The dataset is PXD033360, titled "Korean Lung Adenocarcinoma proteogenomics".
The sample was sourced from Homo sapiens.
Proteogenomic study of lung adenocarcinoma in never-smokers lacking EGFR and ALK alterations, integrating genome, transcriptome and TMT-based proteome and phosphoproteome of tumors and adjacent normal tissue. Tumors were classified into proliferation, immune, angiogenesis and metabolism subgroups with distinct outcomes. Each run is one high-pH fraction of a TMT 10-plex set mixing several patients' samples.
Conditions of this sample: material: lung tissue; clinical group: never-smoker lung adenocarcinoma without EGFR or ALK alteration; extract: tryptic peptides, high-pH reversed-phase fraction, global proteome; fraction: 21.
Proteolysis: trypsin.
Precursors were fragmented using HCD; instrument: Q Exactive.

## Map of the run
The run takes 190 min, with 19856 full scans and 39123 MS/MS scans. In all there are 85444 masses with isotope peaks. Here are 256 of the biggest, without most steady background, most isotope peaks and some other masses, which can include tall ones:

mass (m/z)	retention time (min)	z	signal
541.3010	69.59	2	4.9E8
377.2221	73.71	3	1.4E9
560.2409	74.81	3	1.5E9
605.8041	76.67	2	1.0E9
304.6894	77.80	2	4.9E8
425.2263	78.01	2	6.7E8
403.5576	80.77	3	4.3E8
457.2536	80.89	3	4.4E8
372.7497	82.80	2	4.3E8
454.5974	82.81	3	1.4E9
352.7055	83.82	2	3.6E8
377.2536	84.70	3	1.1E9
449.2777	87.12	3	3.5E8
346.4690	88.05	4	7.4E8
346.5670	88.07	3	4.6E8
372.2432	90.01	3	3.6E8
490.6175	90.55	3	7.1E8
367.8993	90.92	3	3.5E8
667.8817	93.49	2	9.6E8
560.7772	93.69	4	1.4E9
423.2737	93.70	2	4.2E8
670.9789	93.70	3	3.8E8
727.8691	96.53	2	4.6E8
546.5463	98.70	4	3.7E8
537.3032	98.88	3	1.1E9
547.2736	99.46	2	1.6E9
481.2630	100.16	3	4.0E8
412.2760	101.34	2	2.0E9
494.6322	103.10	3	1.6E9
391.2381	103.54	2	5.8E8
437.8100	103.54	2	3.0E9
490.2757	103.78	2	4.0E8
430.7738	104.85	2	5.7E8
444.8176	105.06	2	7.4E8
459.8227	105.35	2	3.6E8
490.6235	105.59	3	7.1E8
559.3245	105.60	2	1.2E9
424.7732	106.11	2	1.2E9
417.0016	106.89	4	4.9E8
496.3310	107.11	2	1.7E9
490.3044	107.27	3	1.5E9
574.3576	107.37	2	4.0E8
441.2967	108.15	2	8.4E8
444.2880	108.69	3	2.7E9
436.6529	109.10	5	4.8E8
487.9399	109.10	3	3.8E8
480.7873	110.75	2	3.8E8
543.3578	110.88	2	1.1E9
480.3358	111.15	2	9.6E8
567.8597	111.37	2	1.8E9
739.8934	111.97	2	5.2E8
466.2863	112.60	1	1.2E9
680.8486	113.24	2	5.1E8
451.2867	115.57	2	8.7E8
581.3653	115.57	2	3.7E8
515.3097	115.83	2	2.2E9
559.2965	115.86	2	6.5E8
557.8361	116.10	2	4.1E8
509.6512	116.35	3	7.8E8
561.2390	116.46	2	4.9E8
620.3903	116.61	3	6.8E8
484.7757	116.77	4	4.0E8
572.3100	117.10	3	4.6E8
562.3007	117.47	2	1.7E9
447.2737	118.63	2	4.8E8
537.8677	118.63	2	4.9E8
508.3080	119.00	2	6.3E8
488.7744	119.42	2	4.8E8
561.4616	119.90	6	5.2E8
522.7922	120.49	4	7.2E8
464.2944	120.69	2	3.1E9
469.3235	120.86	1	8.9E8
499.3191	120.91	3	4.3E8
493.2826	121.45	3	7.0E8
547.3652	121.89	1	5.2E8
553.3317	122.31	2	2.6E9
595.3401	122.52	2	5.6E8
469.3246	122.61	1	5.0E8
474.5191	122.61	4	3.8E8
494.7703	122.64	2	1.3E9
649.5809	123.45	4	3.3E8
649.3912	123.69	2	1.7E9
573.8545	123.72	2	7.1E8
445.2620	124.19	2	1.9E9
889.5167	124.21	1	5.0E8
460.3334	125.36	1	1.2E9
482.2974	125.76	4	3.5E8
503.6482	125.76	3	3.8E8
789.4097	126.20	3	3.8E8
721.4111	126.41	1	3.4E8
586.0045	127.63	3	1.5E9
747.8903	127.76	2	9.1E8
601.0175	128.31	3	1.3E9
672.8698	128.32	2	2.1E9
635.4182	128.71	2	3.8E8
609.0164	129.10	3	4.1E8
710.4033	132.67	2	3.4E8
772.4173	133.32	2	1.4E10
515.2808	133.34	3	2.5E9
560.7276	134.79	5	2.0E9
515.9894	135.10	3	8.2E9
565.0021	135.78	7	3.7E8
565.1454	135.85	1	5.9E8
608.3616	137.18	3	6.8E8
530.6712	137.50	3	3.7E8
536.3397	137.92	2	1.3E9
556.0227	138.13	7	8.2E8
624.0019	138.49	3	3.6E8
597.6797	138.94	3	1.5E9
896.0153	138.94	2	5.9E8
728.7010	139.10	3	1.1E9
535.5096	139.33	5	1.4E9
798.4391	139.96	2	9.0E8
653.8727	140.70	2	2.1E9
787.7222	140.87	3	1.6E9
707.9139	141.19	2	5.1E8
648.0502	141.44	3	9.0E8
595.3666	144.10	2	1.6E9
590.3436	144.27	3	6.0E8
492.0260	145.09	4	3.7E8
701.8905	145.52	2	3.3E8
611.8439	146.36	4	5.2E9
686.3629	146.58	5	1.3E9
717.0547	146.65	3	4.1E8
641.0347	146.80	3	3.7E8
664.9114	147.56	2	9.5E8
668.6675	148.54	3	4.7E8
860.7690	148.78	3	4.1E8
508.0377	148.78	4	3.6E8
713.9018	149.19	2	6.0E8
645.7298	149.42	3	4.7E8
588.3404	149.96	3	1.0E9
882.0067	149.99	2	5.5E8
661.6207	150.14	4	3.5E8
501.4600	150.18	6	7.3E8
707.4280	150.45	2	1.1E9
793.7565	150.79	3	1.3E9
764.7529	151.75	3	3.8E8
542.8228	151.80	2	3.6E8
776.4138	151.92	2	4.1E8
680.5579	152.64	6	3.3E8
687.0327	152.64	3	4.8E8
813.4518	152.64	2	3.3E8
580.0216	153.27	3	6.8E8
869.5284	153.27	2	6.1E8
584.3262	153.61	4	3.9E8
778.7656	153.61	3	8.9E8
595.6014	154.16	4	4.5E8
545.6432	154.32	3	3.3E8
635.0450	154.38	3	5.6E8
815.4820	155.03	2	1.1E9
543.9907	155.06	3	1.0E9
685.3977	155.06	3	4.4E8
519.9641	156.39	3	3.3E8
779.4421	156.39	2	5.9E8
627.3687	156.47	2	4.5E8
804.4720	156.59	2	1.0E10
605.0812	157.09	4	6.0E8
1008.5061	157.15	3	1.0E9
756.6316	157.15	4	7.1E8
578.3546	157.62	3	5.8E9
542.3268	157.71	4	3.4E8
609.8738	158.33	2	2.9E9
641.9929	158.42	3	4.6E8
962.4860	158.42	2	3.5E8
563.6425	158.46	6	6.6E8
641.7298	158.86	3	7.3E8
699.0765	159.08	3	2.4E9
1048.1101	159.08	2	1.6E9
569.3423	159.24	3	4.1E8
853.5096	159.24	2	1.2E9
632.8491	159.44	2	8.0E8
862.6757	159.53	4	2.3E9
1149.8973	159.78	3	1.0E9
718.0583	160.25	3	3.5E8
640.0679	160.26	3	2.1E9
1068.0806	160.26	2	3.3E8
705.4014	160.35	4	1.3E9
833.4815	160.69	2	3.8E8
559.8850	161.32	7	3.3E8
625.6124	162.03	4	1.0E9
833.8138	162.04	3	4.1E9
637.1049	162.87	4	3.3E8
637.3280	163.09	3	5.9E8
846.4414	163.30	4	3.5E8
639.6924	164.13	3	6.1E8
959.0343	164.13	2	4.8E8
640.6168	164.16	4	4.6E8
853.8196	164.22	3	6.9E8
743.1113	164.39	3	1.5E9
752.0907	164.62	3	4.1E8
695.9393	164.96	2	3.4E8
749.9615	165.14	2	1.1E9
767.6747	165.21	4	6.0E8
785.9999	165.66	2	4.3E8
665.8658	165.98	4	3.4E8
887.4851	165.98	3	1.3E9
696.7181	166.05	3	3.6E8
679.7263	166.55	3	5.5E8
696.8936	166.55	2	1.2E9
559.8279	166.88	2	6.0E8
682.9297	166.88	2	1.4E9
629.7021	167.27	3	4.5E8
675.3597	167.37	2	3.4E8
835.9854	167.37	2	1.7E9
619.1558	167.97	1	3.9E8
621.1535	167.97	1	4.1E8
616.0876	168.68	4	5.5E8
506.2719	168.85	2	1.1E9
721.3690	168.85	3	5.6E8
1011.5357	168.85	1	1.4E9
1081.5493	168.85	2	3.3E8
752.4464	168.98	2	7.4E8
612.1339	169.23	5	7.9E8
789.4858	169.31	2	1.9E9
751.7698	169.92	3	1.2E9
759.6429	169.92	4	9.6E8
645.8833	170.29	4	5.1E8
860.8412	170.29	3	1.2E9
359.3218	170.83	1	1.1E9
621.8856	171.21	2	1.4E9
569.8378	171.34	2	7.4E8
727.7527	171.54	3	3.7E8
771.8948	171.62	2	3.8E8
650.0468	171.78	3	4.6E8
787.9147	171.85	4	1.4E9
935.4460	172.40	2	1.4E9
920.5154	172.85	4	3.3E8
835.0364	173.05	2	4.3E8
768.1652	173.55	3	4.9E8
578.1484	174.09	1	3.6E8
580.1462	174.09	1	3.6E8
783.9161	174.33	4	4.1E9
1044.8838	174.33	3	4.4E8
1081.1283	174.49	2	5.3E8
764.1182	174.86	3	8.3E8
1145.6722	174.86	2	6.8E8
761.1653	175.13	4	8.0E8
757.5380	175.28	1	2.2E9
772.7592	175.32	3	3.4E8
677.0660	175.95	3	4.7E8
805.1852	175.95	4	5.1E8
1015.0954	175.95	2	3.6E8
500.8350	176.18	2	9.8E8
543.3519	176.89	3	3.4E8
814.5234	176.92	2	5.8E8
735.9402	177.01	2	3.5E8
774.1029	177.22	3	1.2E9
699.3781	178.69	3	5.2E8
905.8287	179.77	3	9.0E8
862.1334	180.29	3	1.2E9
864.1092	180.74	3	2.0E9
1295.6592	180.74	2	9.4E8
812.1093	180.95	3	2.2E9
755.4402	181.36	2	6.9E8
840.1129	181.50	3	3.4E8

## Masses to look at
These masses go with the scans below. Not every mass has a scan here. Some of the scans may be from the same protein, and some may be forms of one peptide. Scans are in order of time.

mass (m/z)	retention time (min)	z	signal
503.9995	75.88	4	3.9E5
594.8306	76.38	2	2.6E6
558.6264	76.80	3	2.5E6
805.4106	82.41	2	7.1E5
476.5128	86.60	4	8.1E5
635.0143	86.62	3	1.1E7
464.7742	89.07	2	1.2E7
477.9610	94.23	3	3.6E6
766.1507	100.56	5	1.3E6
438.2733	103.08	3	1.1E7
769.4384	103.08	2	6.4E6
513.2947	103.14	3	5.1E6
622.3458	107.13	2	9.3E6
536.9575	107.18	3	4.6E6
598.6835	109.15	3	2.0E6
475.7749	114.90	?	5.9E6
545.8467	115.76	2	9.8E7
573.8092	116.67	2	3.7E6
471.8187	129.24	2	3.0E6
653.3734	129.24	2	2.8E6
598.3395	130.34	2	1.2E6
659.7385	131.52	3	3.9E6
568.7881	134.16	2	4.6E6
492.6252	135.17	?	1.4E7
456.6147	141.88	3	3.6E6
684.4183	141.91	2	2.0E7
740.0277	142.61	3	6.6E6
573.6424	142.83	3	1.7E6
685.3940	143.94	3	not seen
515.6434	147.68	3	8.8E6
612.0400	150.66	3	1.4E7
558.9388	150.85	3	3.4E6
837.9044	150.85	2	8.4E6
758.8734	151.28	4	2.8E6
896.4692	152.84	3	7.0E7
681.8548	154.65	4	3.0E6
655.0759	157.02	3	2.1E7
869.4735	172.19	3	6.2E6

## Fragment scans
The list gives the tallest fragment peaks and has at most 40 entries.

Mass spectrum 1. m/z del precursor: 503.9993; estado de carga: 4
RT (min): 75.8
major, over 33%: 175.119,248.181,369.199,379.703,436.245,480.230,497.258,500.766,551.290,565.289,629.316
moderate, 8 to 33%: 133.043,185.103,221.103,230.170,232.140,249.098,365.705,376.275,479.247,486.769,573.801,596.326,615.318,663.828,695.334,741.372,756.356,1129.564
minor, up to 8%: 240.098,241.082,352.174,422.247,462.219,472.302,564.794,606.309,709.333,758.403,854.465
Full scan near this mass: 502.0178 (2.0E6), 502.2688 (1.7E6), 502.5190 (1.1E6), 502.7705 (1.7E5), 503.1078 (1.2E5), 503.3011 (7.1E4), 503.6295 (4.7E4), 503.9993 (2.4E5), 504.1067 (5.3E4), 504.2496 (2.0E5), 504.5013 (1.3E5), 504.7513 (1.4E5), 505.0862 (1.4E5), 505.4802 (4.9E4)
Explained peaks:
mz,ion
133.04,immonium C(cam)
175.12,y1+
185.10,y3++
230.17,intact tag
232.14,y2+
352.17,y3-NH3+
369.20,y3+
379.70,b4++
436.25,b5++
479.25,y4-H2O+
480.23,y4-NH3+
497.26,y4+
500.77,b6++
565.29,b7++
596.33,y5+
629.32,b8++
709.33,b9++
741.37,b4-NH3+
756.36,y6+
758.40,b4+
1129.56,b7+
Ranked matches:
  (tmt)-RNEELEEQC(cam)VQHGR [very strong]
Source protein: Serologically defined colon cancer antigen 8 (SDCCAG8, Q86SQ7)

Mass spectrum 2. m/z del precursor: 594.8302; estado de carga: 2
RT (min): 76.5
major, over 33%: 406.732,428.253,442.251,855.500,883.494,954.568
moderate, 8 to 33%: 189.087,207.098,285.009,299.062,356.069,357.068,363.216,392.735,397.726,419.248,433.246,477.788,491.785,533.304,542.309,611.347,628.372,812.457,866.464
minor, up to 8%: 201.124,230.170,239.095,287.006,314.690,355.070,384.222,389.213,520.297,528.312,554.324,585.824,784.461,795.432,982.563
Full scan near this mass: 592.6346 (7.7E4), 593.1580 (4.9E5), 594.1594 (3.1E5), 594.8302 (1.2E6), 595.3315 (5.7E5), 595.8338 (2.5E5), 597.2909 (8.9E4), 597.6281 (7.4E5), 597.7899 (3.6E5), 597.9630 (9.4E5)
Explained peaks:
mz,ion
189.09,y2-H2O+
201.12,int. VT
207.10,y2+
230.17,intact tag
314.69,b5++
363.22,b6++
397.73,b7-H2O++
406.73,b7++
433.25,b8-H2O++
442.25,b8++
491.79,b9++
533.30,b10-H2O++
542.31,b10++
554.32,b4-NH3+
585.82,parent-H2O++
611.35,b5-NH3+
628.37,b5+
784.46,a7+
795.43,b7-NH3+
812.46,b7+
855.50,a8+
866.46,b8-NH3+
883.49,b8+
954.57,a9+
982.56,b9+
Ranked matches:
  (tmt)-RGGAGPSAVTS [very strong]
Source protein: Phospholipid scramblase 3 (PLSCR3, Q9NRY6)

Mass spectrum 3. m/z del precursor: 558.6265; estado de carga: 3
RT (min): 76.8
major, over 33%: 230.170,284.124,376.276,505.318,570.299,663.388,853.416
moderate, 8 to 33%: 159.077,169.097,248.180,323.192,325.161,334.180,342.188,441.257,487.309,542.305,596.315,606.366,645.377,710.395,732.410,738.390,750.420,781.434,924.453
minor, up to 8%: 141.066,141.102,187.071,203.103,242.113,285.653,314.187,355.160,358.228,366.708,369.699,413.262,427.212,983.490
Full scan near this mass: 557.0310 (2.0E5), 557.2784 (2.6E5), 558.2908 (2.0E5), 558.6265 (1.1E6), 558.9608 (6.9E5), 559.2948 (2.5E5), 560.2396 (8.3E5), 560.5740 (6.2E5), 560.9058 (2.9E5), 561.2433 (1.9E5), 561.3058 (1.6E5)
Explained peaks:
mz,ion
141.07,int. AS-H2O
141.10,int. PA-CO
159.08,int. AS
169.10,int. PA
187.07,int. AD
230.17,intact tag
284.12,int. PAD
285.65,b6++
323.19,y4-H2O++
325.16,b4-NH3+
334.18,b7++
342.19,b4+
355.16,int. PADA
366.71,y5-H2O++
369.70,b8++
376.28,y1+
413.26,a5+
427.21,b9++
441.26,b5+
487.31,y2-H2O+
505.32,y2+
542.31,a6+
570.30,b6+
606.37,y3+
645.38,y4-H2O+
663.39,y4+
710.40,a8+
732.41,y5-H2O+
738.39,b8+
750.42,y5+
853.42,b9+
924.45,b10+
Ranked matches:
  GGARVEPADASGTEK(tmt) [very strong]
Source protein: 4-trimethylaminobutyraldehyde dehydrogenase (ALDH9A1, P49189)

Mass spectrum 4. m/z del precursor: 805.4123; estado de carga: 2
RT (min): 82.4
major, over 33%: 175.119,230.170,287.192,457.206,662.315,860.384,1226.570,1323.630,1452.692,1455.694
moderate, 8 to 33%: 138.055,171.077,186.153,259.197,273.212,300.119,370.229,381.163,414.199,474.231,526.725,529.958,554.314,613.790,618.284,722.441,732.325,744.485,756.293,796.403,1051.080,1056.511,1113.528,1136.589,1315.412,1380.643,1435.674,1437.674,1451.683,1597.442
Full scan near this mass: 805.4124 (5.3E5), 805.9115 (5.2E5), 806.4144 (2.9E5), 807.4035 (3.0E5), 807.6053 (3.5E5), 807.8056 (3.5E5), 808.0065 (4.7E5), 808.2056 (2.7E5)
Explained peaks:
mz,ion
171.08,int. P(ox)G
175.12,y1+
230.17,intact tag
259.20,a1+
287.19,b1+
300.12,int. P(ox)GE
457.21,y4-NH3+
474.23,y4+
554.31,b4+
613.79,y13++
618.28,y6+
662.32,y14++
732.33,y7+
796.40,parent-H2O++
860.38,y9+
1056.51,y11+
1113.53,y12+
1136.59,b11+
1226.57,y13+
1323.63,y14+
Ranked matches:
  (tmt)-GPP(ox)GPVGANGSP(ox)GER [moderate]
Source protein: Collagen alpha-3(V) chain (COL5A3, P25940), if the peptide is right

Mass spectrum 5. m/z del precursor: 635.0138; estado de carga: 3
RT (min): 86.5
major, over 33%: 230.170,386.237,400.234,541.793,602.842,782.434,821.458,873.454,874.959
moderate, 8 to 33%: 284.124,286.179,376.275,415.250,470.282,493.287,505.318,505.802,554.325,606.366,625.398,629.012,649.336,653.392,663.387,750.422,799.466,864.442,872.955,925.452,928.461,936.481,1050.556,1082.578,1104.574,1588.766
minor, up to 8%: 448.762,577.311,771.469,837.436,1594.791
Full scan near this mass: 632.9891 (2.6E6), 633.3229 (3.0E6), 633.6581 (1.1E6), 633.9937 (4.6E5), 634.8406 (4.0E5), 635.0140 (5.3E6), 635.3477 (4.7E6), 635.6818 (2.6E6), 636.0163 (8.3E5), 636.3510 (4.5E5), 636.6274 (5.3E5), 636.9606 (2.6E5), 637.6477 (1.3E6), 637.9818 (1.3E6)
Relative to scan 3, the neutral mass is about 229.16 Da heavier. Recurring here: scan 3's y1+, y2+, y3+, y4+ and y5+. Shifted by that mass, divided by the ion's charge: that scan's b6+ to 799.47, b6++ to 400.23, b7++ to 448.76, b9+ to 1082.58, b9++ to 541.79.
Explained peaks:
mz,ion
230.17,intact tag
284.12,int. PAD
286.18,b4++
376.28,y1+
400.23,b6++
415.25,b3+
448.76,b7++
505.32,y2+
541.79,b9++
554.33,b4-NH3+
577.31,b10++
606.37,y3+
629.01,parent-H2O+++
649.34,b12++
653.39,b5-NH3+
663.39,y4+
750.42,y5+
771.47,a6+
782.43,b6-NH3+
799.47,b6+
821.46,y6+
936.48,y7+
1082.58,b9+
1104.57,y9+
Ranked matches:
  (tmt)-GGARVEPADASGTEK(tmt) [very strong]
Source protein: 4-trimethylaminobutyraldehyde dehydrogenase (ALDH9A1, P49189)

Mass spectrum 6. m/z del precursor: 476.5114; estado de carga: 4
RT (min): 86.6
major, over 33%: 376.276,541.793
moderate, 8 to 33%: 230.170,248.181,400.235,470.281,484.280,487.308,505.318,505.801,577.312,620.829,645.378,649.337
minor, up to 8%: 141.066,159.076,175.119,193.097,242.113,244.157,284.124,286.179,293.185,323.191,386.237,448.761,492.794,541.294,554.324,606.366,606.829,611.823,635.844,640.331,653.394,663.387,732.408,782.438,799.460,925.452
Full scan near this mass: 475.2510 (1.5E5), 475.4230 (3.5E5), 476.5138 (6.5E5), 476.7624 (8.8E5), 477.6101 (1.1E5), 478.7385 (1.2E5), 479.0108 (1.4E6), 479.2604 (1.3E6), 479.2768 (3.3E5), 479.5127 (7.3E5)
Same neutral mass as scan 5, in a different charge state and at about the same time. The peaks in common include scan 5's b7++, b9++, b10++, b12++, y1+, y2+, y3+ and y4+.
Explained peaks:
mz,ion
141.07,int. AS-H2O
159.08,int. AS
230.17,intact tag
244.16,y2-H2O++
284.12,int. PAD
286.18,b4++
323.19,y4-H2O++
376.28,y1+
400.24,b6++
448.76,b7++
484.28,b8++
487.31,y2-H2O+
505.32,y2+
541.79,b9++
554.32,b4-NH3+
577.31,b10++
606.37,y3+
611.82,b11-H2O++
620.83,b11++
640.33,b12-H2O++
645.38,y4-H2O+
649.34,b12++
653.39,b5-NH3+
663.39,y4+
732.41,y5-H2O+
782.44,b6-NH3+
799.46,b6+
Ranked matches:
  (tmt)-GGARVEPADASGTEK(tmt) [very strong]
Source protein: 4-trimethylaminobutyraldehyde dehydrogenase (ALDH9A1, P49189)

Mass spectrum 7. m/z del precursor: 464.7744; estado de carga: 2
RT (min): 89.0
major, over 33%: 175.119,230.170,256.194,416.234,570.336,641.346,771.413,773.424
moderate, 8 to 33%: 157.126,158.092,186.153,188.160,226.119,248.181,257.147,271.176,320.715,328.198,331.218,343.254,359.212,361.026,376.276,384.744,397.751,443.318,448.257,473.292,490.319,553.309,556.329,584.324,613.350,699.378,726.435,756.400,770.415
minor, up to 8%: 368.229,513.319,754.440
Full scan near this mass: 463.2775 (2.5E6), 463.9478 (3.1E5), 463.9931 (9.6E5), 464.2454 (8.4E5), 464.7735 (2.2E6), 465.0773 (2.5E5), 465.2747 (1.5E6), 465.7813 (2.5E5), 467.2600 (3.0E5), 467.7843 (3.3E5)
Explained peaks:
mz,ion
158.09,y1-NH3+
175.12,y1+
226.12,int. GPA
230.17,intact tag
271.18,y2-NH3+
328.20,y3-NH3+
331.22,a1+
359.21,b1+
416.23,b2+
513.32,y5+
553.31,y6-NH3+
556.33,a4+
570.34,y6+
584.32,b4+
613.35,a5+
641.35,b5+
Ranked matches:
  (tmt)-EGPAGLR [strong]
Source protein: Collagen alpha-3(V) chain (COL5A3, P25940)

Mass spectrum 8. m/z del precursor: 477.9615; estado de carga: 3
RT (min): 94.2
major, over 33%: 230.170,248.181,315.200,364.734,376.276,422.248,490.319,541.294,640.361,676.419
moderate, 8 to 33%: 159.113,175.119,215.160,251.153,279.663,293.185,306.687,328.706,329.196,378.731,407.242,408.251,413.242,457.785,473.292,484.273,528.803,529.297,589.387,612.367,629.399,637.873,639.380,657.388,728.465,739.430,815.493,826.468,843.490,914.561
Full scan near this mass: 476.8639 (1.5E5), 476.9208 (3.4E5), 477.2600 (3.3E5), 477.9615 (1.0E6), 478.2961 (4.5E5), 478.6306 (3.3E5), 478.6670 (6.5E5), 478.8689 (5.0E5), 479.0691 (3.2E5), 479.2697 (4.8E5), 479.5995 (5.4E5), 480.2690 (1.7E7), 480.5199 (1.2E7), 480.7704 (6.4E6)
Explained peaks:
mz,ion
230.17,intact tag
251.15,b2++
279.66,b3++
329.20,b4++
376.28,y1+
378.73,b5++
413.24,b6-H2O++
422.25,b6++
473.29,y2-NH3+
484.27,b2-NH3+
490.32,y2+
528.80,b8++
541.29,b3-NH3+
589.39,y3+
639.38,b4-H2O+
640.36,b4-NH3+
657.39,b4+
676.42,y4+
739.43,b5-NH3+
815.49,a6+
826.47,b6-NH3+
843.49,b6+
Ranked matches:
  (tmt)-RDGVVSVNK(tmt) [very strong]
Source protein: Nidogen-2 (NID2, Q14112)

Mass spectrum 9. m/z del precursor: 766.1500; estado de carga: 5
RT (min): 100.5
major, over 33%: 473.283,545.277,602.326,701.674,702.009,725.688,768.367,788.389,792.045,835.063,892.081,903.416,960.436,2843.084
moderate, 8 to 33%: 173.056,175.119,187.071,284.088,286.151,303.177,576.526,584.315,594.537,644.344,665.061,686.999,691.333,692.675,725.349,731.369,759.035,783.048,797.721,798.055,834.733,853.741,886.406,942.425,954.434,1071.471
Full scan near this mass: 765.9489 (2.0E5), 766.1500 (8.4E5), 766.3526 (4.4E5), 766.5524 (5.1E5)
Explained peaks:
mz,ion
173.06,int. GD
175.12,y1+
187.07,int. EG
286.15,y2-NH3+
303.18,y2+
473.28,y4+
545.28,b3+
584.32,y5-H2O+
602.33,y5+
644.34,b4+
731.37,y6+
788.39,y7+
903.42,y8+
942.43,y9-H2O+
960.44,y9+
1071.47,y10-H2O+
Ranked matches:
  (tmt)-GEEVEGAGWM(ox)PGREPTTHAEAQGDEGDGEEGLQR [strong]
Source protein: Protein AHNAK2 (AHNAK2, Q8IVF2)

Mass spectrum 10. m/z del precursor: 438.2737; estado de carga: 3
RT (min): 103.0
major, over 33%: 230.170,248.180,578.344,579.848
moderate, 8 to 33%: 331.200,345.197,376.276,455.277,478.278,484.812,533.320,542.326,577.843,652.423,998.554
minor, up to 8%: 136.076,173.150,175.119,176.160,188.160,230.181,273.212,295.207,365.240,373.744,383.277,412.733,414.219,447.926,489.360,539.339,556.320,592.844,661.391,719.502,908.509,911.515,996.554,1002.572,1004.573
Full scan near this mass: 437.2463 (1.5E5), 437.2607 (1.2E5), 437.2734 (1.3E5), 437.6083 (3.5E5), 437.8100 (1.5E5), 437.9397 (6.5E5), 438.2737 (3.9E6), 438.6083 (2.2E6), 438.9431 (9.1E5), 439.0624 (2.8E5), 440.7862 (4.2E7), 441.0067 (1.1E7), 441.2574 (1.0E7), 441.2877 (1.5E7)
Explained peaks:
mz,ion
136.08,immonium Y
230.17,intact tag
273.21,a1+
376.28,y1+
489.36,y2+
652.42,y3+
661.39,b4+
Ranked matches:
  (tmt)-AFVNYLK(tmt) [very weak]
Source protein: Mediator of RNA polymerase II transcription subunit 31 (MED31, Q9Y3C7), if the peptide is right

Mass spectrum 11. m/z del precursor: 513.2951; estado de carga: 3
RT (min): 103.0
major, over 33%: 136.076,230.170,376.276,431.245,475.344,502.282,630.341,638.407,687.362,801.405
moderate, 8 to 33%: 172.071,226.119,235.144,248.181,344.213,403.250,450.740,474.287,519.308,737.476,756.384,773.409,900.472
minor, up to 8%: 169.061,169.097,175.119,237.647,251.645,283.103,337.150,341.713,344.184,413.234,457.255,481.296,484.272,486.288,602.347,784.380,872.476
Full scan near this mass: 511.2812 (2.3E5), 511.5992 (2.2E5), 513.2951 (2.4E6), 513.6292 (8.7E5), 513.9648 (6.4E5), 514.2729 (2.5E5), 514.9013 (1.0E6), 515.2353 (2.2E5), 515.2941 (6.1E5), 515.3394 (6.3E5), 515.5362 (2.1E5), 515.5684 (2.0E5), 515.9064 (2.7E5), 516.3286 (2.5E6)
Explained peaks:
mz,ion
136.08,immonium Y
172.07,int. GN
230.17,intact tag
344.21,b1+
376.28,y1+
403.25,a2+
413.23,b2-H2O+
431.25,b2+
474.29,a3+
475.34,y2+
484.27,b3-H2O+
502.28,b3+
602.35,a4+
630.34,b4+
638.41,y3+
687.36,b5+
737.48,y4+
773.41,a6+
784.38,b6-NH3+
801.41,b6+
872.48,a7+
900.47,b7+
Ranked matches:
  (tmt)-NSAQGNVYVK(tmt) [very strong]
Source protein: RNA-binding protein 39 (RBM39, Q14498)

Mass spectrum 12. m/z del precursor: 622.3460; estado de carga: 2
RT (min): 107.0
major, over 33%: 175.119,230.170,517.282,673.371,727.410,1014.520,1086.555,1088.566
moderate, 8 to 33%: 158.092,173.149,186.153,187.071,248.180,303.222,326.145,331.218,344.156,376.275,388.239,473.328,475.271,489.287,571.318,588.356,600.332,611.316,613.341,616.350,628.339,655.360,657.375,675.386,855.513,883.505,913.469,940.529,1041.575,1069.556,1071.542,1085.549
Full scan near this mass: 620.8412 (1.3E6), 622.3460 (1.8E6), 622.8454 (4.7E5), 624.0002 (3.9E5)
Explained peaks:
mz,ion
158.09,y1-NH3+
175.12,y1+
187.07,int. GE
230.17,intact tag
303.22,a1+
331.22,b1+
344.16,y3-NH3+
388.24,b2+
489.29,a3+
517.28,b3+
571.32,y5+
588.36,a4+
611.32,y6-NH3+
613.34,parent-H2O++
616.35,b4+
628.34,y6+
655.36,b5-H2O+
673.37,b5+
727.41,y7+
855.51,a7+
883.51,b7+
913.47,y9+
940.53,b8+
Ranked matches:
  (tmt)-TGEVGPLGER [very strong]
Source protein: Collagen alpha-3(V) chain (COL5A3, P25940)

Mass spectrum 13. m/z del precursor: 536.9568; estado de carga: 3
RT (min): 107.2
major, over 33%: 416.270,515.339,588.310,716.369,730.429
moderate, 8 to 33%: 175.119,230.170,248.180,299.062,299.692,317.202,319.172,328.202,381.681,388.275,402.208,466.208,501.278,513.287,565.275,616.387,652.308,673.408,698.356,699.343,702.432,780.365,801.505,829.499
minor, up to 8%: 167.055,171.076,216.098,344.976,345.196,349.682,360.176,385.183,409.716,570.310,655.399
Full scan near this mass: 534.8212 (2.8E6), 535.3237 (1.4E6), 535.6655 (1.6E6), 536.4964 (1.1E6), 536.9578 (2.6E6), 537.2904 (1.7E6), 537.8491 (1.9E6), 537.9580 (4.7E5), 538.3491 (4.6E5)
Explained peaks:
mz,ion
175.12,y1+
216.10,int. QS
230.17,intact tag
317.20,b1+
319.17,y3+
381.68,y7-H2O++
388.28,a2+
402.21,y4-CH4SO+
416.27,b2+
466.21,y4+
501.28,y5-CH4SO+
515.34,b3+
565.28,y5+
588.31,y6-CH4SO+
616.39,b4+
652.31,y6+
655.40,b5-H2O+
673.41,b5+
702.43,a6+
716.37,y7-CH4SO+
730.43,b6+
780.37,y7+
801.51,a7+
829.50,b7+
Ranked matches:
  (tmt)-SVVTGGVQSVM(ox)GSR [very strong]
Source protein: Perilipin-3 (PLIN3, O60664)

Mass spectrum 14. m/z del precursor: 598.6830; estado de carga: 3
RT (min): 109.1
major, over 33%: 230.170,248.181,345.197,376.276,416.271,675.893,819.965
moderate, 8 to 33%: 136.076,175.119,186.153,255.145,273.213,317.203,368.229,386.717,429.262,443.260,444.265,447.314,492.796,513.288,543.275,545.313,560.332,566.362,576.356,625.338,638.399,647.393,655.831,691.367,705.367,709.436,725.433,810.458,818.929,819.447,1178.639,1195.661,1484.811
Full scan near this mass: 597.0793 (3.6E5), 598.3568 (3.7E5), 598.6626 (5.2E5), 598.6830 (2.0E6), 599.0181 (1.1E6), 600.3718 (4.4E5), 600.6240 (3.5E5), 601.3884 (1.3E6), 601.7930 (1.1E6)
Explained peaks:
mz,ion
136.08,immonium Y
230.17,intact tag
376.28,y1+
386.72,b5++
443.26,b6++
492.80,b7++
810.46,y5+
Ranked matches:
  (tmt)-RANSNLVAAYEK(tmt) [weak]
Source protein: Colorectal mutant cancer protein (MCC, P23508), if the peptide is right

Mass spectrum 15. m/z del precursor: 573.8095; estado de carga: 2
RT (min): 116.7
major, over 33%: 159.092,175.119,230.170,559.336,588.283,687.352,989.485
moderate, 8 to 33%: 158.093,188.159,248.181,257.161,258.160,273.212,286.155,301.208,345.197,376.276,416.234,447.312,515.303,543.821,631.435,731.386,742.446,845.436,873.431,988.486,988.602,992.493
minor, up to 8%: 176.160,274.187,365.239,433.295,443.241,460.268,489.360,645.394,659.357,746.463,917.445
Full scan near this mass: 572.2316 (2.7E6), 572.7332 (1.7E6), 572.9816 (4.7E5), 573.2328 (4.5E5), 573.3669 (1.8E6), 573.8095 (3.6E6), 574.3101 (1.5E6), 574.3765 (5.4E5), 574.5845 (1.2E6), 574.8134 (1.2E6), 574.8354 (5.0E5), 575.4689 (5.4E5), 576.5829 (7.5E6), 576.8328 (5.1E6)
Explained peaks:
mz,ion
158.09,y1-NH3+
159.09,immonium W
175.12,y1+
230.17,intact tag
257.16,y2-NH3+
258.16,int. VW-CO
274.19,y2+
286.16,int. VW
416.23,b2+
443.24,y3-NH3+
460.27,y3+
559.34,y4+
588.28,b4+
659.36,a5+
687.35,b5+
731.39,y6+
845.44,a6+
873.43,b6+
Ranked matches:
  (tmt)-GEGDVWVR [very strong]
Source protein: Mothers against decapentaplegic homolog 4 (SMAD4, Q13485)

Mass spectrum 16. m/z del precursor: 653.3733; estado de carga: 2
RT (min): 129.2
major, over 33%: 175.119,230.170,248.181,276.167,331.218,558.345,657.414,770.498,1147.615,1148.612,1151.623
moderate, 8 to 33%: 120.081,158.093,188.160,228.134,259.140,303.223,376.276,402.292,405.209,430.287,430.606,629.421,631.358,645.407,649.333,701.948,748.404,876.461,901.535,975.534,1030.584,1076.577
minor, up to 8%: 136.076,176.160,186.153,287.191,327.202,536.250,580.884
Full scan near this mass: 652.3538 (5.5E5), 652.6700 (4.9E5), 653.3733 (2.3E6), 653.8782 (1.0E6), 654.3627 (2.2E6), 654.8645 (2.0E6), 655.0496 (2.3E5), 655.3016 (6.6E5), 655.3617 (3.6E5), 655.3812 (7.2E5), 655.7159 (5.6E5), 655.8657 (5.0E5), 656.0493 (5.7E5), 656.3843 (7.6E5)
Explained peaks:
mz,ion
158.09,y1-NH3+
175.12,y1+
228.13,int. VQ
230.17,intact tag
259.14,y2-NH3+
276.17,y2+
303.22,a1+
327.20,int. VQV
331.22,b1+
402.29,a2+
405.21,y3+
430.29,b2+
536.25,y4+
558.35,b3+
629.42,a4+
649.33,y5+
657.41,b4+
748.40,y6+
770.50,b5+
876.46,y7+
901.54,b6+
975.53,y8+
1030.58,b7+
Ranked matches:
  (tmt)-TVQVIMETR [very strong]
Source protein: 1-phosphatidylinositol 4,5-bisphosphate phosphodiesterase gamma-2 (PLCG2, P16885)

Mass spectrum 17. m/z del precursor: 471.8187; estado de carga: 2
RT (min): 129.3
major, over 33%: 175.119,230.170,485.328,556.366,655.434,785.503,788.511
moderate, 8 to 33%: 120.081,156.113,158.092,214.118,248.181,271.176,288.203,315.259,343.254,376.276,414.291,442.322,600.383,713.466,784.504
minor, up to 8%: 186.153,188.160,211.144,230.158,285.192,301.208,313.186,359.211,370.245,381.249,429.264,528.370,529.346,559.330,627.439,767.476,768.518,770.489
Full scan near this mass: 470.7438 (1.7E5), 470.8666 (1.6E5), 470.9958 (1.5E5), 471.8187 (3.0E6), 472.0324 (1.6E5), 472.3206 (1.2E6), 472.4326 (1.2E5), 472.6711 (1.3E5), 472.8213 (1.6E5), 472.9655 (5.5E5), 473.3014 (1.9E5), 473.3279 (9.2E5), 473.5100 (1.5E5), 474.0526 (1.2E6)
Explained peaks:
mz,ion
158.09,y1-NH3+
175.12,y1+
214.12,int. AAA
230.17,intact tag
271.18,y2-NH3+
288.20,y2+
313.19,int. AAAV
315.26,a1+
343.25,b1+
370.25,y3-NH3+
414.29,b2+
485.33,b3+
528.37,a4+
529.35,y5+
556.37,b4+
600.38,y6+
627.44,a5+
655.43,b5+
768.52,b6+
Ranked matches:
  (tmt)-LAAAVLR [very strong]
Source protein: Ankyrin repeat and KH domain-containing protein 1 (ANKHD1, Q8IWZ3)

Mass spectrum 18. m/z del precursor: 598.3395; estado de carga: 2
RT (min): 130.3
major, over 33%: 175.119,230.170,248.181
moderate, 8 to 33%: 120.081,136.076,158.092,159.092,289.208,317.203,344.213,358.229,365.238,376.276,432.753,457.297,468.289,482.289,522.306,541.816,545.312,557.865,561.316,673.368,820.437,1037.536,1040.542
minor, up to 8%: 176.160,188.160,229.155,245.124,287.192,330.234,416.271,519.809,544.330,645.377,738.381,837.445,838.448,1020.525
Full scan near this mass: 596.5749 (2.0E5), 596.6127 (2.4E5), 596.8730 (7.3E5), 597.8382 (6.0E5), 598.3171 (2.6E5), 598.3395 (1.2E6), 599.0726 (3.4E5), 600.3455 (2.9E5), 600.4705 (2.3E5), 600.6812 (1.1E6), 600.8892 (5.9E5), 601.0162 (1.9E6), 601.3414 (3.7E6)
Explained peaks:
mz,ion
120.08,immonium F
158.09,y1-NH3+
175.12,y1+
230.17,intact tag
245.12,y2-NH3+
330.23,a1+
358.23,b1+
457.30,b2+
522.31,y4+
544.33,b3+
645.38,a4+
673.37,b4+
738.38,y6+
820.44,b5+
837.45,y7+
838.45,y7+ isotope
Ranked matches:
  (tmt)-QVSEFLSR as its M+1 isotope [very strong]
Source protein: Inositol hexakisphosphate and diphosphoinositol-pentakisphosphate kinase 1 (PPIP5K1, Q6PFW1)

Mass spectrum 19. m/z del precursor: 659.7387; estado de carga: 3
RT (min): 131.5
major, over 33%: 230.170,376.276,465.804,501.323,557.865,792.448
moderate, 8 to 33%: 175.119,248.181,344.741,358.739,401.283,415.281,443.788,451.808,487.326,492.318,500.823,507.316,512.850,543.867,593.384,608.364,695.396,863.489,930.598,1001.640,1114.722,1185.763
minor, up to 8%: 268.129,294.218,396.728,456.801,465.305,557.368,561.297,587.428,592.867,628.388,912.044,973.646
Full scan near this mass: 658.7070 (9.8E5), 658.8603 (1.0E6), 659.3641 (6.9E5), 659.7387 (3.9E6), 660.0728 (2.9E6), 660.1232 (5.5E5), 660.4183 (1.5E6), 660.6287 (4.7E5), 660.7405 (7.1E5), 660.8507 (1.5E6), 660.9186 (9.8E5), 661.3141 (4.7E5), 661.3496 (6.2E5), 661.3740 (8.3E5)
Explained peaks: none
Ranked matches: no confident match

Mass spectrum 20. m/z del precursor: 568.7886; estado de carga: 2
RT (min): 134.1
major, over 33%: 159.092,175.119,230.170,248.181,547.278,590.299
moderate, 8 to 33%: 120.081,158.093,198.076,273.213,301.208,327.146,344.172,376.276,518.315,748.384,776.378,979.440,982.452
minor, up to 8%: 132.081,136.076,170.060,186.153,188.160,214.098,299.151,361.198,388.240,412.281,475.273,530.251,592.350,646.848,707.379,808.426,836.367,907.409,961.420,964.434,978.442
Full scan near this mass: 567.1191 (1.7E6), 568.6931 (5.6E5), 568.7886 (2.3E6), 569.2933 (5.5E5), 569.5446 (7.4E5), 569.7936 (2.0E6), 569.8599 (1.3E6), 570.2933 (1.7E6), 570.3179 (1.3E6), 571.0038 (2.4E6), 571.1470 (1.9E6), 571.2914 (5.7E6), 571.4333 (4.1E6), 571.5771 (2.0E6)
Explained peaks:
mz,ion
158.09,y1-NH3+
159.09,immonium W
175.12,y1+
230.17,intact tag
273.21,a1+
301.21,b1+
344.17,y2-NH3+
361.20,y2+
388.24,b2+
475.27,b3+
530.25,y3-NH3+
547.28,y3+
590.30,b4+
748.38,a5+
776.38,b5+
836.37,y6+
Ranked matches:
  (tmt)-ASSDWWR [very strong]
Source protein: Rho GTPase-activating protein 4 (ARHGAP4, P98171)

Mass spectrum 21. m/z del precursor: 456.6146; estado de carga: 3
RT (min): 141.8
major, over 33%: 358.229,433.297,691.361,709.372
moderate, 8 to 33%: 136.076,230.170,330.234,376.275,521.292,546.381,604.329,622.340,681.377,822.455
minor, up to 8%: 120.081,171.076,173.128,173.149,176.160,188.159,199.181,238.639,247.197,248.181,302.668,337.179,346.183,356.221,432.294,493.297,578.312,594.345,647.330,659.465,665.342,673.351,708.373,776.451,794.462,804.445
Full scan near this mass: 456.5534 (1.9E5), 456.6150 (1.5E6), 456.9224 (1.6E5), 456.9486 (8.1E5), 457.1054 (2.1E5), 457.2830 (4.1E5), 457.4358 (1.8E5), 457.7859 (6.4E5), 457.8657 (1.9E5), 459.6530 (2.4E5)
Explained peaks:
mz,ion
136.08,immonium Y
230.17,intact tag
330.23,y4++
358.23,b1+
376.28,y1+
433.30,y2+
493.30,a2+
521.29,b2+
546.38,y3+
594.35,a3+
604.33,b3-H2O+
622.34,b3+
659.47,y4+
681.38,a4+
691.36,b4-H2O+
709.37,b4+
794.46,a5+
804.45,b5-H2O+
822.46,b5+
Ranked matches:
  (tmt)-QYTSLLGK(tmt) [very strong]
Source protein: Diablo IAP-binding mitochondrial protein (DIABLO, Q9NR28)

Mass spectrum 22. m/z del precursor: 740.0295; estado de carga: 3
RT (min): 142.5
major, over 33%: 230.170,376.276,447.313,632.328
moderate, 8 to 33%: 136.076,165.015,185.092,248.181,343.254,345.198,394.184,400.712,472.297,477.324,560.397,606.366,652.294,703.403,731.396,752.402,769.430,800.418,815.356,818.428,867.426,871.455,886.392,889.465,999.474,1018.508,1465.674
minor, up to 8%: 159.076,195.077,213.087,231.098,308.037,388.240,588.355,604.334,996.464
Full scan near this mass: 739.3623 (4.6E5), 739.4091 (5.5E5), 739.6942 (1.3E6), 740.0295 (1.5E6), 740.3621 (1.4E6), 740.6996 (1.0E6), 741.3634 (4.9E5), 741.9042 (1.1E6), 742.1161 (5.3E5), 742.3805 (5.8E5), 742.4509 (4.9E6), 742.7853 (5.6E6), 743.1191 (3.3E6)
Explained peaks:
mz,ion
136.08,immonium Y
230.17,intact tag
345.20,b1+
376.28,y1+
477.32,y2+
588.36,y3-H2O+
606.37,y3+
652.29,b3+
752.40,y4-NH3+
769.43,y4+
815.36,b4+
886.39,b5+
999.47,b6+
Ranked matches:
  (tmt)-DC(triox)RYALYDATYETK(tmt) [strong]
Source protein: Cofilin-1 (CFL1, P23528) (or a close relative)

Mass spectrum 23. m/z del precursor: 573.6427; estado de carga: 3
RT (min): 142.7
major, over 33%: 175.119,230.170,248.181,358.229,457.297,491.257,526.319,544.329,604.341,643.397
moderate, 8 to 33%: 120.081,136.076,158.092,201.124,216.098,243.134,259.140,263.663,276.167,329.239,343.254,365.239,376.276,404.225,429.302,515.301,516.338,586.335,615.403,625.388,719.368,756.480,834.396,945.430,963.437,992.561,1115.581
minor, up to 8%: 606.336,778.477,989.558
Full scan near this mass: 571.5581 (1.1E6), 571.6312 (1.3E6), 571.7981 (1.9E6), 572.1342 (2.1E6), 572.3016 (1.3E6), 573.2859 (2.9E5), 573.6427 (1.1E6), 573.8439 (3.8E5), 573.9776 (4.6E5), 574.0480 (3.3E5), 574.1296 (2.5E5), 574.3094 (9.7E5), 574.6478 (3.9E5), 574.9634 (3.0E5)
Explained peaks:
mz,ion
158.09,y1-NH3+
175.12,y1+
201.12,int. LS
216.10,int. SQ
230.17,intact tag
243.13,int. LE
259.14,y2-NH3+
276.17,y2+
358.23,b1+
404.23,y3+
429.30,a2+
457.30,b2+
491.26,y4+
516.34,a3+
526.32,b3-H2O+
544.33,b3+
586.34,y5-H2O+
604.34,y5+
615.40,a4+
625.39,b4-H2O+
643.40,b4+
719.37,y6+
756.48,b5+
834.40,y7+
945.43,y8-H2O+
963.44,y8+
1115.58,b8+
Ranked matches:
  (tmt)-QVSVLEDDLSQTR [very strong]
Source protein: Nuclear distribution protein nudE-like 1 (NDEL1, Q9GZM8)

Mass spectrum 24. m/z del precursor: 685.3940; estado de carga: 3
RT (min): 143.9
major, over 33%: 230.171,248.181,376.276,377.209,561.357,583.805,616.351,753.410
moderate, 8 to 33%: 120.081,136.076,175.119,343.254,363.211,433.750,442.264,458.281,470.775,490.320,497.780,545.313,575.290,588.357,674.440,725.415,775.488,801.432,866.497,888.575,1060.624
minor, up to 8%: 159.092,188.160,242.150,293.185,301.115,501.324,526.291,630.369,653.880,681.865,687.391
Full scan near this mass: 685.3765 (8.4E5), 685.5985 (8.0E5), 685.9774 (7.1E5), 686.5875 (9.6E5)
Explained peaks:
mz,ion
230.17,intact tag
242.15,int. LQ
301.12,int. QGD
343.25,b1+
376.28,y1+
377.21,b5++
433.75,b6++
458.28,b2+
490.32,y2+
497.78,b7++
526.29,b8++
545.31,b3+
561.36,y3+
575.29,b9-NH3++
583.81,b9++
588.36,a4+
616.35,b4+
674.44,y4+
681.87,b11-H2O++
725.42,a5+
753.41,b5+
775.49,y5+
866.50,b6+
888.58,y6+
1060.62,y8+
Ranked matches:
  (tmt)-LDSAHLQGDLTLANK(tmt) [very strong]
Source protein: Protein AHNAK2 (AHNAK2, Q8IVF2)

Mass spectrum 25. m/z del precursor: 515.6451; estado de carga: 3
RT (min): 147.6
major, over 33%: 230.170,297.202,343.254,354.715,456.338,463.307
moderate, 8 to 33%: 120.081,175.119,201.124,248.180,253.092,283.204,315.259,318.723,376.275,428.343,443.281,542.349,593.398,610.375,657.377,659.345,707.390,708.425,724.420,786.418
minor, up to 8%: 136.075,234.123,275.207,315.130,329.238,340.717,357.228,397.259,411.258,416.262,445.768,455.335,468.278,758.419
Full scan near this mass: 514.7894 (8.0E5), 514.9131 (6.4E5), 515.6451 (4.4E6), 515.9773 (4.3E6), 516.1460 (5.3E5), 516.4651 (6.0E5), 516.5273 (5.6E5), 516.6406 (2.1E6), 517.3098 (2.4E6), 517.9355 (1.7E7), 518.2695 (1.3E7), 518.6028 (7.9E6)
Explained peaks:
mz,ion
120.08,immonium F
230.17,intact tag
253.09,int. HD
297.20,b3++
315.26,a1+
343.25,b1+
354.72,b4++
376.28,y1+
411.26,b5++
428.34,a2+
456.34,b2+
463.31,y2+
468.28,b6++
593.40,b3+
610.38,y3+
707.39,y4-NH3+
708.43,b4+
724.42,y4+
Ranked matches:
  (tmt)-LLHDLNFSK(tmt) [very strong]
Source protein: Cytochrome b5 reductase 4 (CYB5R4, Q7L1T6)

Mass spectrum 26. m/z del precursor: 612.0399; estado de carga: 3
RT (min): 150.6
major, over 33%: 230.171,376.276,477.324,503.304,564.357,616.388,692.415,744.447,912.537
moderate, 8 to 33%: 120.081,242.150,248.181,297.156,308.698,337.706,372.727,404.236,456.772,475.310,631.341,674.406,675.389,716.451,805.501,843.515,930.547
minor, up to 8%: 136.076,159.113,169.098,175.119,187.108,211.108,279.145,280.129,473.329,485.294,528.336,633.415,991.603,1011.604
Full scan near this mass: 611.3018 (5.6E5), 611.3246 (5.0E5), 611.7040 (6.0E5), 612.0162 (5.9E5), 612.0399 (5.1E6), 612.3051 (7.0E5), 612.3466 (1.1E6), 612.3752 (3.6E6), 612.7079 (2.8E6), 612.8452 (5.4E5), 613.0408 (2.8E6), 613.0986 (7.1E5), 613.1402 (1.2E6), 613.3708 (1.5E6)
Explained peaks:
mz,ion
159.11,int. SV-CO
169.10,int. SV-H2O
187.11,int. SV
230.17,intact tag
242.15,int. LQ
337.71,y4-H2O++
376.28,y1+
404.24,b2+
475.31,a3+
477.32,y2+
485.29,b3-H2O+
503.30,b3+
564.36,y3+
616.39,b4+
674.41,y4-H2O+
675.39,y4-NH3+
692.42,y4+
716.45,a5+
744.45,b5+
805.50,y5+
843.52,b6+
912.54,b7-H2O+
930.55,b7+
991.60,y7+
1011.60,b8-H2O+
Ranked matches:
  (tmt)-SSVLQVSVLQSTK(tmt) [very strong]
Source protein: 2',5'-phosphodiesterase 12 (PDE12, Q6L8Q7)

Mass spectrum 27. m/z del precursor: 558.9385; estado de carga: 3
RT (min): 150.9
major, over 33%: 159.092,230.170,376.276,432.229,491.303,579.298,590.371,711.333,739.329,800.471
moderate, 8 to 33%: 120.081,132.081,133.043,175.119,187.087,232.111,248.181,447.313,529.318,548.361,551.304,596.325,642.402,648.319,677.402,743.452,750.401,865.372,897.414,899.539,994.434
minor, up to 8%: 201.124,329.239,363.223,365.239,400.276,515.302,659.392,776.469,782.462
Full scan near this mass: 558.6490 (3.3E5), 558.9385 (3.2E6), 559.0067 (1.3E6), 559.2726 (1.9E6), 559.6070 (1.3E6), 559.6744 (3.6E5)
Explained peaks:
mz,ion
120.08,immonium F
133.04,immonium C(cam)
159.09,immonium W
230.17,intact tag
376.28,y1+
432.23,b2+
491.30,y2+
551.30,a3+
579.30,b3+
590.37,y3+
711.33,a4+
739.33,b4+
750.40,y4+
Ranked matches:
  (tmt)-SDFC(cam)WC(cam)VDK(tmt) [very strong]
Source protein: Nidogen-2 (NID2, Q14112)
Probable second peptide in the scan: (tmt)-VAEITGVVETAK(tmt), charge 3, m/z 559.01; its peaks: b2+ 400.28, y2+ 447.31, b3+ 529.32, y3+ 548.36, b4+ 642.40, y4+ 677.40, b5+ 743.45, y5+ 776.47, b6+ 800.47, b7+ 899.54

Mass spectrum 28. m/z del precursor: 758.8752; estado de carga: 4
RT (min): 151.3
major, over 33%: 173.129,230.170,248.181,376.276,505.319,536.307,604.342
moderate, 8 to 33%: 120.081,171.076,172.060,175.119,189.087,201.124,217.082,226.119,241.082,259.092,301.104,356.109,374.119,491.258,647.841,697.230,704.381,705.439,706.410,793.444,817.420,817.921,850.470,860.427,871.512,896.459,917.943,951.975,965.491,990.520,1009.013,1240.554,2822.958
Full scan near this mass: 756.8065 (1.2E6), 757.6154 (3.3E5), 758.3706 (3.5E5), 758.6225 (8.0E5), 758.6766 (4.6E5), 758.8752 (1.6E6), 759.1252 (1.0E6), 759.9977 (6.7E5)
Explained peaks:
mz,ion
120.08,immonium F
175.12,y1+
230.17,intact tag
491.26,y5+
604.34,y6+
860.43,y16++
917.94,y17++
990.52,y10+
Ranked matches:
  (tmt)-TDASSASSFLDSDELERTGIDLGTTGR as its M+2 isotope [weak]
Source protein: RNA-binding protein 39 (RBM39, Q14498), if the peptide is right

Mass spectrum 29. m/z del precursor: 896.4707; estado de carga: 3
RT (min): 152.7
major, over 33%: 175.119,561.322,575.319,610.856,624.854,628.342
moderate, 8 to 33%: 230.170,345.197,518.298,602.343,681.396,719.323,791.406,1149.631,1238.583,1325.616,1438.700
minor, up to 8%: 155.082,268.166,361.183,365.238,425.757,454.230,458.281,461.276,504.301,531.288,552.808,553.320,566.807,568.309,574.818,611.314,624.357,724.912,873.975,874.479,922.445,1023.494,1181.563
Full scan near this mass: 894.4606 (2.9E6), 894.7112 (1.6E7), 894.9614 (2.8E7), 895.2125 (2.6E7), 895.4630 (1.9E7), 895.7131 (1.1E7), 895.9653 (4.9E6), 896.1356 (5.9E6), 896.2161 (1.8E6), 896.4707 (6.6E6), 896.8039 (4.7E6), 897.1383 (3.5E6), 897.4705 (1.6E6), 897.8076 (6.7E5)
Explained peaks: none
Ranked matches: unassigned

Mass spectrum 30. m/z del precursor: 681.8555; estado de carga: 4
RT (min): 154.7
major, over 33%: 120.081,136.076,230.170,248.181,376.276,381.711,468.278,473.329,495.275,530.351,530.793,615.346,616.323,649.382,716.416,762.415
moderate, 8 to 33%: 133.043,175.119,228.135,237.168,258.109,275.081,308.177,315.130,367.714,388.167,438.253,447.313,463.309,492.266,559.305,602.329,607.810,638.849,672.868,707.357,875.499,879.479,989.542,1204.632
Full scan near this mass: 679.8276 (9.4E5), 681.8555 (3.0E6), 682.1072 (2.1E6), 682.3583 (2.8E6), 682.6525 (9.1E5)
Explained peaks:
mz,ion
120.08,immonium F
133.04,immonium C(cam)
136.08,immonium Y
228.14,int. LN
230.17,intact tag
237.17,y2++
275.08,int. C(cam)N
308.18,b3++
376.28,y1+
381.71,b4++
388.17,int. NLC(cam)
438.25,b5++
468.28,b2+
473.33,y2+
495.28,b6++
530.35,y3+
530.79,b7++
559.31,b8++
607.81,b9-NH3++
615.35,b3+
616.32,b9++
672.87,b10++
716.42,y5+
762.42,b4+
875.50,b5+
879.48,y6+
989.54,b6+
Ranked matches:
  (tmt)-THFFLNAGNLC(cam)NLNYGEGPK(tmt) [very strong]
Source protein: Sorting and assembly machinery component 50 homolog (SAMM50, Q9Y512)

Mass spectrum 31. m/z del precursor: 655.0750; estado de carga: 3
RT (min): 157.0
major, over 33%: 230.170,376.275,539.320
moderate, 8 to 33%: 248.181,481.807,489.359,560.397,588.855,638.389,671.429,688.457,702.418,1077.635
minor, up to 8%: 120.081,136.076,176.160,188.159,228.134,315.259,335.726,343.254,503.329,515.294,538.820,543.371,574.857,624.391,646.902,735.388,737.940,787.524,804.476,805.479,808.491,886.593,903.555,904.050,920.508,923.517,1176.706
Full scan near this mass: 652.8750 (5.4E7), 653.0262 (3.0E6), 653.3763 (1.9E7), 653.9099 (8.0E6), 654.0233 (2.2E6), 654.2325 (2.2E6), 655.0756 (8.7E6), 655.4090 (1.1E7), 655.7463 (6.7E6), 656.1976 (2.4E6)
Explained peaks:
mz,ion
120.08,immonium F
228.13,int. VQ
230.17,intact tag
315.26,a1+
343.25,b1+
376.28,y1+
481.81,b4++
489.36,y2+
539.32,b5++
543.37,y3-NH3+
560.40,y3+
588.86,b6++
638.39,b7++
671.43,y4-NH3+
688.46,y4+
702.42,b8++
735.39,int. K(tmt)FDD
737.94,b9++
787.52,y5+
886.59,y6+
1077.64,b5+
1176.71,b6+
Ranked matches:
  (tmt)-IK(tmt)FDDVVQAIK(tmt) [very strong]
Source protein: 1-phosphatidylinositol 4,5-bisphosphate phosphodiesterase gamma-2 (PLCG2, P16885)

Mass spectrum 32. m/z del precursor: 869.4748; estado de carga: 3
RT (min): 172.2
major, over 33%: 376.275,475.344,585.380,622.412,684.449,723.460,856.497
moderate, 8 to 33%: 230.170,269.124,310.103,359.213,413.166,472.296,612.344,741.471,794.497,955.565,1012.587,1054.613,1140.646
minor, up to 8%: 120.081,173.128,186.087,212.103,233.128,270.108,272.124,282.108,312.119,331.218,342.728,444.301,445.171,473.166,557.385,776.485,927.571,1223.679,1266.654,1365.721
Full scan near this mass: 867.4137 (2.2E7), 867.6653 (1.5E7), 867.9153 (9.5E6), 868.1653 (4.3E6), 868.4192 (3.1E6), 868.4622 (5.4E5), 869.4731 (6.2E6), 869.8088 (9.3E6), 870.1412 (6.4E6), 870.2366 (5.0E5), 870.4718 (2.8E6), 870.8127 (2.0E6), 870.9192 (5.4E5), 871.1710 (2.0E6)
Explained peaks:
mz,ion
120.08,immonium F
186.09,int. GQ
230.17,intact tag
272.12,int. VGD
310.10,int. D(-h2o)DP
312.12,int. VD(-h2o)D
331.22,a1+
359.21,b1+
376.28,y1+
413.17,int. TVD(-h2o)D
444.30,a2+
472.30,b2+
473.17,int. D(-h2o)DPY
475.34,y2+
557.39,a3+
585.38,b3+
622.41,y3+
684.45,b4+
723.46,y4+
741.47,b5+
776.49,y5-H2O+
794.50,y5+
856.50,b6+
927.57,a7+
955.57,b7+
1012.59,b8+
1054.61,y7+
1140.65,b9+
1223.68,b10-H2O+
1266.65,y9+
1365.72,y10+
Ranked matches:
  (tmt)-EILVGDVGQTVD(-h2o)DPYATFVK(tmt) [weak]
  (tmt)-EILVGDVGQTVDD(-h2o)PYATFVK(tmt) [weak]
Source protein: Cofilin-1 (CFL1, P23528)

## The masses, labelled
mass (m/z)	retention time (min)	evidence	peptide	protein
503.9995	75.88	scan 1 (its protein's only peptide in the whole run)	(tmt)-RNEELEEQC(cam)VQHGR	SDCCAG8 (rests on one peptide)
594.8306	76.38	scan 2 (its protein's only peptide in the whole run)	(tmt)-RGGAGPSAVTS	PLSCR3 (rests on one peptide)
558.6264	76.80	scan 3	GGARVEPADASGTEK(tmt)	ALDH9A1
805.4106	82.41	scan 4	(tmt)-GPP(ox)GPVGANGSP(ox)GER (uncertain)	COL5A3, if the peptide is right
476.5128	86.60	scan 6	(tmt)-GGARVEPADASGTEK(tmt)	ALDH9A1
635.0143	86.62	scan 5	(tmt)-GGARVEPADASGTEK(tmt)	ALDH9A1
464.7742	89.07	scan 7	(tmt)-EGPAGLR	COL5A3
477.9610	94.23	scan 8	(tmt)-RDGVVSVNK(tmt)	NID2
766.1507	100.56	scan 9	(tmt)-GEEVEGAGWM(ox)PGREPTTHAEAQGDEGDGEEGLQR	AHNAK2
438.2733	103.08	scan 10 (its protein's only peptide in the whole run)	(tmt)-AFVNYLK(tmt) (only a guess)	MED31, if the peptide is right (rests on one peptide)
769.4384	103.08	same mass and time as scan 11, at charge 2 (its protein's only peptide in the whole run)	(tmt)-NSAQGNVYVK(tmt)	RBM39 (rests on one peptide)
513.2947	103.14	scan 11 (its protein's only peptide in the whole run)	(tmt)-NSAQGNVYVK(tmt)	RBM39 (rests on one peptide)
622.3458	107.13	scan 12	(tmt)-TGEVGPLGER	COL5A3
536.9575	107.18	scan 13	(tmt)-SVVTGGVQSVM(ox)GSR	PLIN3
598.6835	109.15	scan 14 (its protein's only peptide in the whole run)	(tmt)-RANSNLVAAYEK(tmt) (only a guess)	MCC, if the peptide is right (rests on one peptide)
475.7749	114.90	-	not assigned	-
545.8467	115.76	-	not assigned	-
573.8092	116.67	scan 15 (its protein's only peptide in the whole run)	(tmt)-GEGDVWVR	SMAD4 (rests on one peptide)
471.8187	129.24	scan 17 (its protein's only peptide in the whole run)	(tmt)-LAAAVLR	ANKHD1 (rests on one peptide)
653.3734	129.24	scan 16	(tmt)-TVQVIMETR	PLCG2
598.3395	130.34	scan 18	(tmt)-QVSEFLSR as its M+1 isotope	PPIP5K1
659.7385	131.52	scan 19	not assigned	-
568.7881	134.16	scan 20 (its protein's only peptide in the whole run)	(tmt)-ASSDWWR	ARHGAP4 (rests on one peptide)
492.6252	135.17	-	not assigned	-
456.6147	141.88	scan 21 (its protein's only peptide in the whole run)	(tmt)-QYTSLLGK(tmt)	DIABLO (rests on one peptide)
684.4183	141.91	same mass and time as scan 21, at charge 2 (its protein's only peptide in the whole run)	(tmt)-QYTSLLGK(tmt)	DIABLO (rests on one peptide)
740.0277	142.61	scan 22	(tmt)-DC(triox)RYALYDATYETK(tmt)	CFL1 (or a close relative)
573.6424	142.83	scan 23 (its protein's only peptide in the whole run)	(tmt)-QVSVLEDDLSQTR	NDEL1 (rests on one peptide)
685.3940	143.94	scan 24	(tmt)-LDSAHLQGDLTLANK(tmt)	AHNAK2
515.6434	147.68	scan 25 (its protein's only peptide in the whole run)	(tmt)-LLHDLNFSK(tmt)	CYB5R4 (rests on one peptide)
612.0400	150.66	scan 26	(tmt)-SSVLQVSVLQSTK(tmt)	PDE12
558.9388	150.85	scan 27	(tmt)-SDFC(cam)WC(cam)VDK(tmt)	NID2
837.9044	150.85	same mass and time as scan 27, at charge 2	(tmt)-SDFC(cam)WC(cam)VDK(tmt)	NID2
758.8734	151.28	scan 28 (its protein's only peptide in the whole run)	(tmt)-TDASSASSFLDSDELERTGIDLGTTGR as its M+2 isotope (uncertain)	RBM39, if the peptide is right (rests on one peptide)
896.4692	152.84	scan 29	not assigned	-
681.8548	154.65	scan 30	(tmt)-THFFLNAGNLC(cam)NLNYGEGPK(tmt)	SAMM50
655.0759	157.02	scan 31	(tmt)-IK(tmt)FDDVVQAIK(tmt)	PLCG2
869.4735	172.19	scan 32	(tmt)-EILVGDVGQTVD(-h2o)DPYATFVK(tmt) (site uncertain)	CFL1

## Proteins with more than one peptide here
- Scans 7 and 12: 2 peptides of Collagen alpha-3(V) chain (COL5A3, P25940). These scans cover residues 925-934 and 970-976 of its 1745 residues. Scan 4 may belong here too.
- Scans 8 and 27: 2 peptides of Nidogen-2 (NID2, Q14112). These scans cover residues 1058-1066 and 1335-1343 of its 1375 residues.
- Scans 9 and 24: 2 peptides of Protein AHNAK2 (AHNAK2, Q8IVF2). These scans cover residues 529-562 and 2130-2144 of its 5795 residues.
- Scans 16 and 31: 2 peptides of 1-phosphatidylinositol 4,5-bisphosphate phosphodiesterase gamma-2 (PLCG2, P16885). These scans cover residues 42-50 and 380-390 of its 1265 residues.
- Scans 22 and 32: 2 peptides of Cofilin-1 (CFL1, P23528). These scans cover residues 54-73 and 79-92 of its 166 residues. 1 of the peptides could also come from a close relative.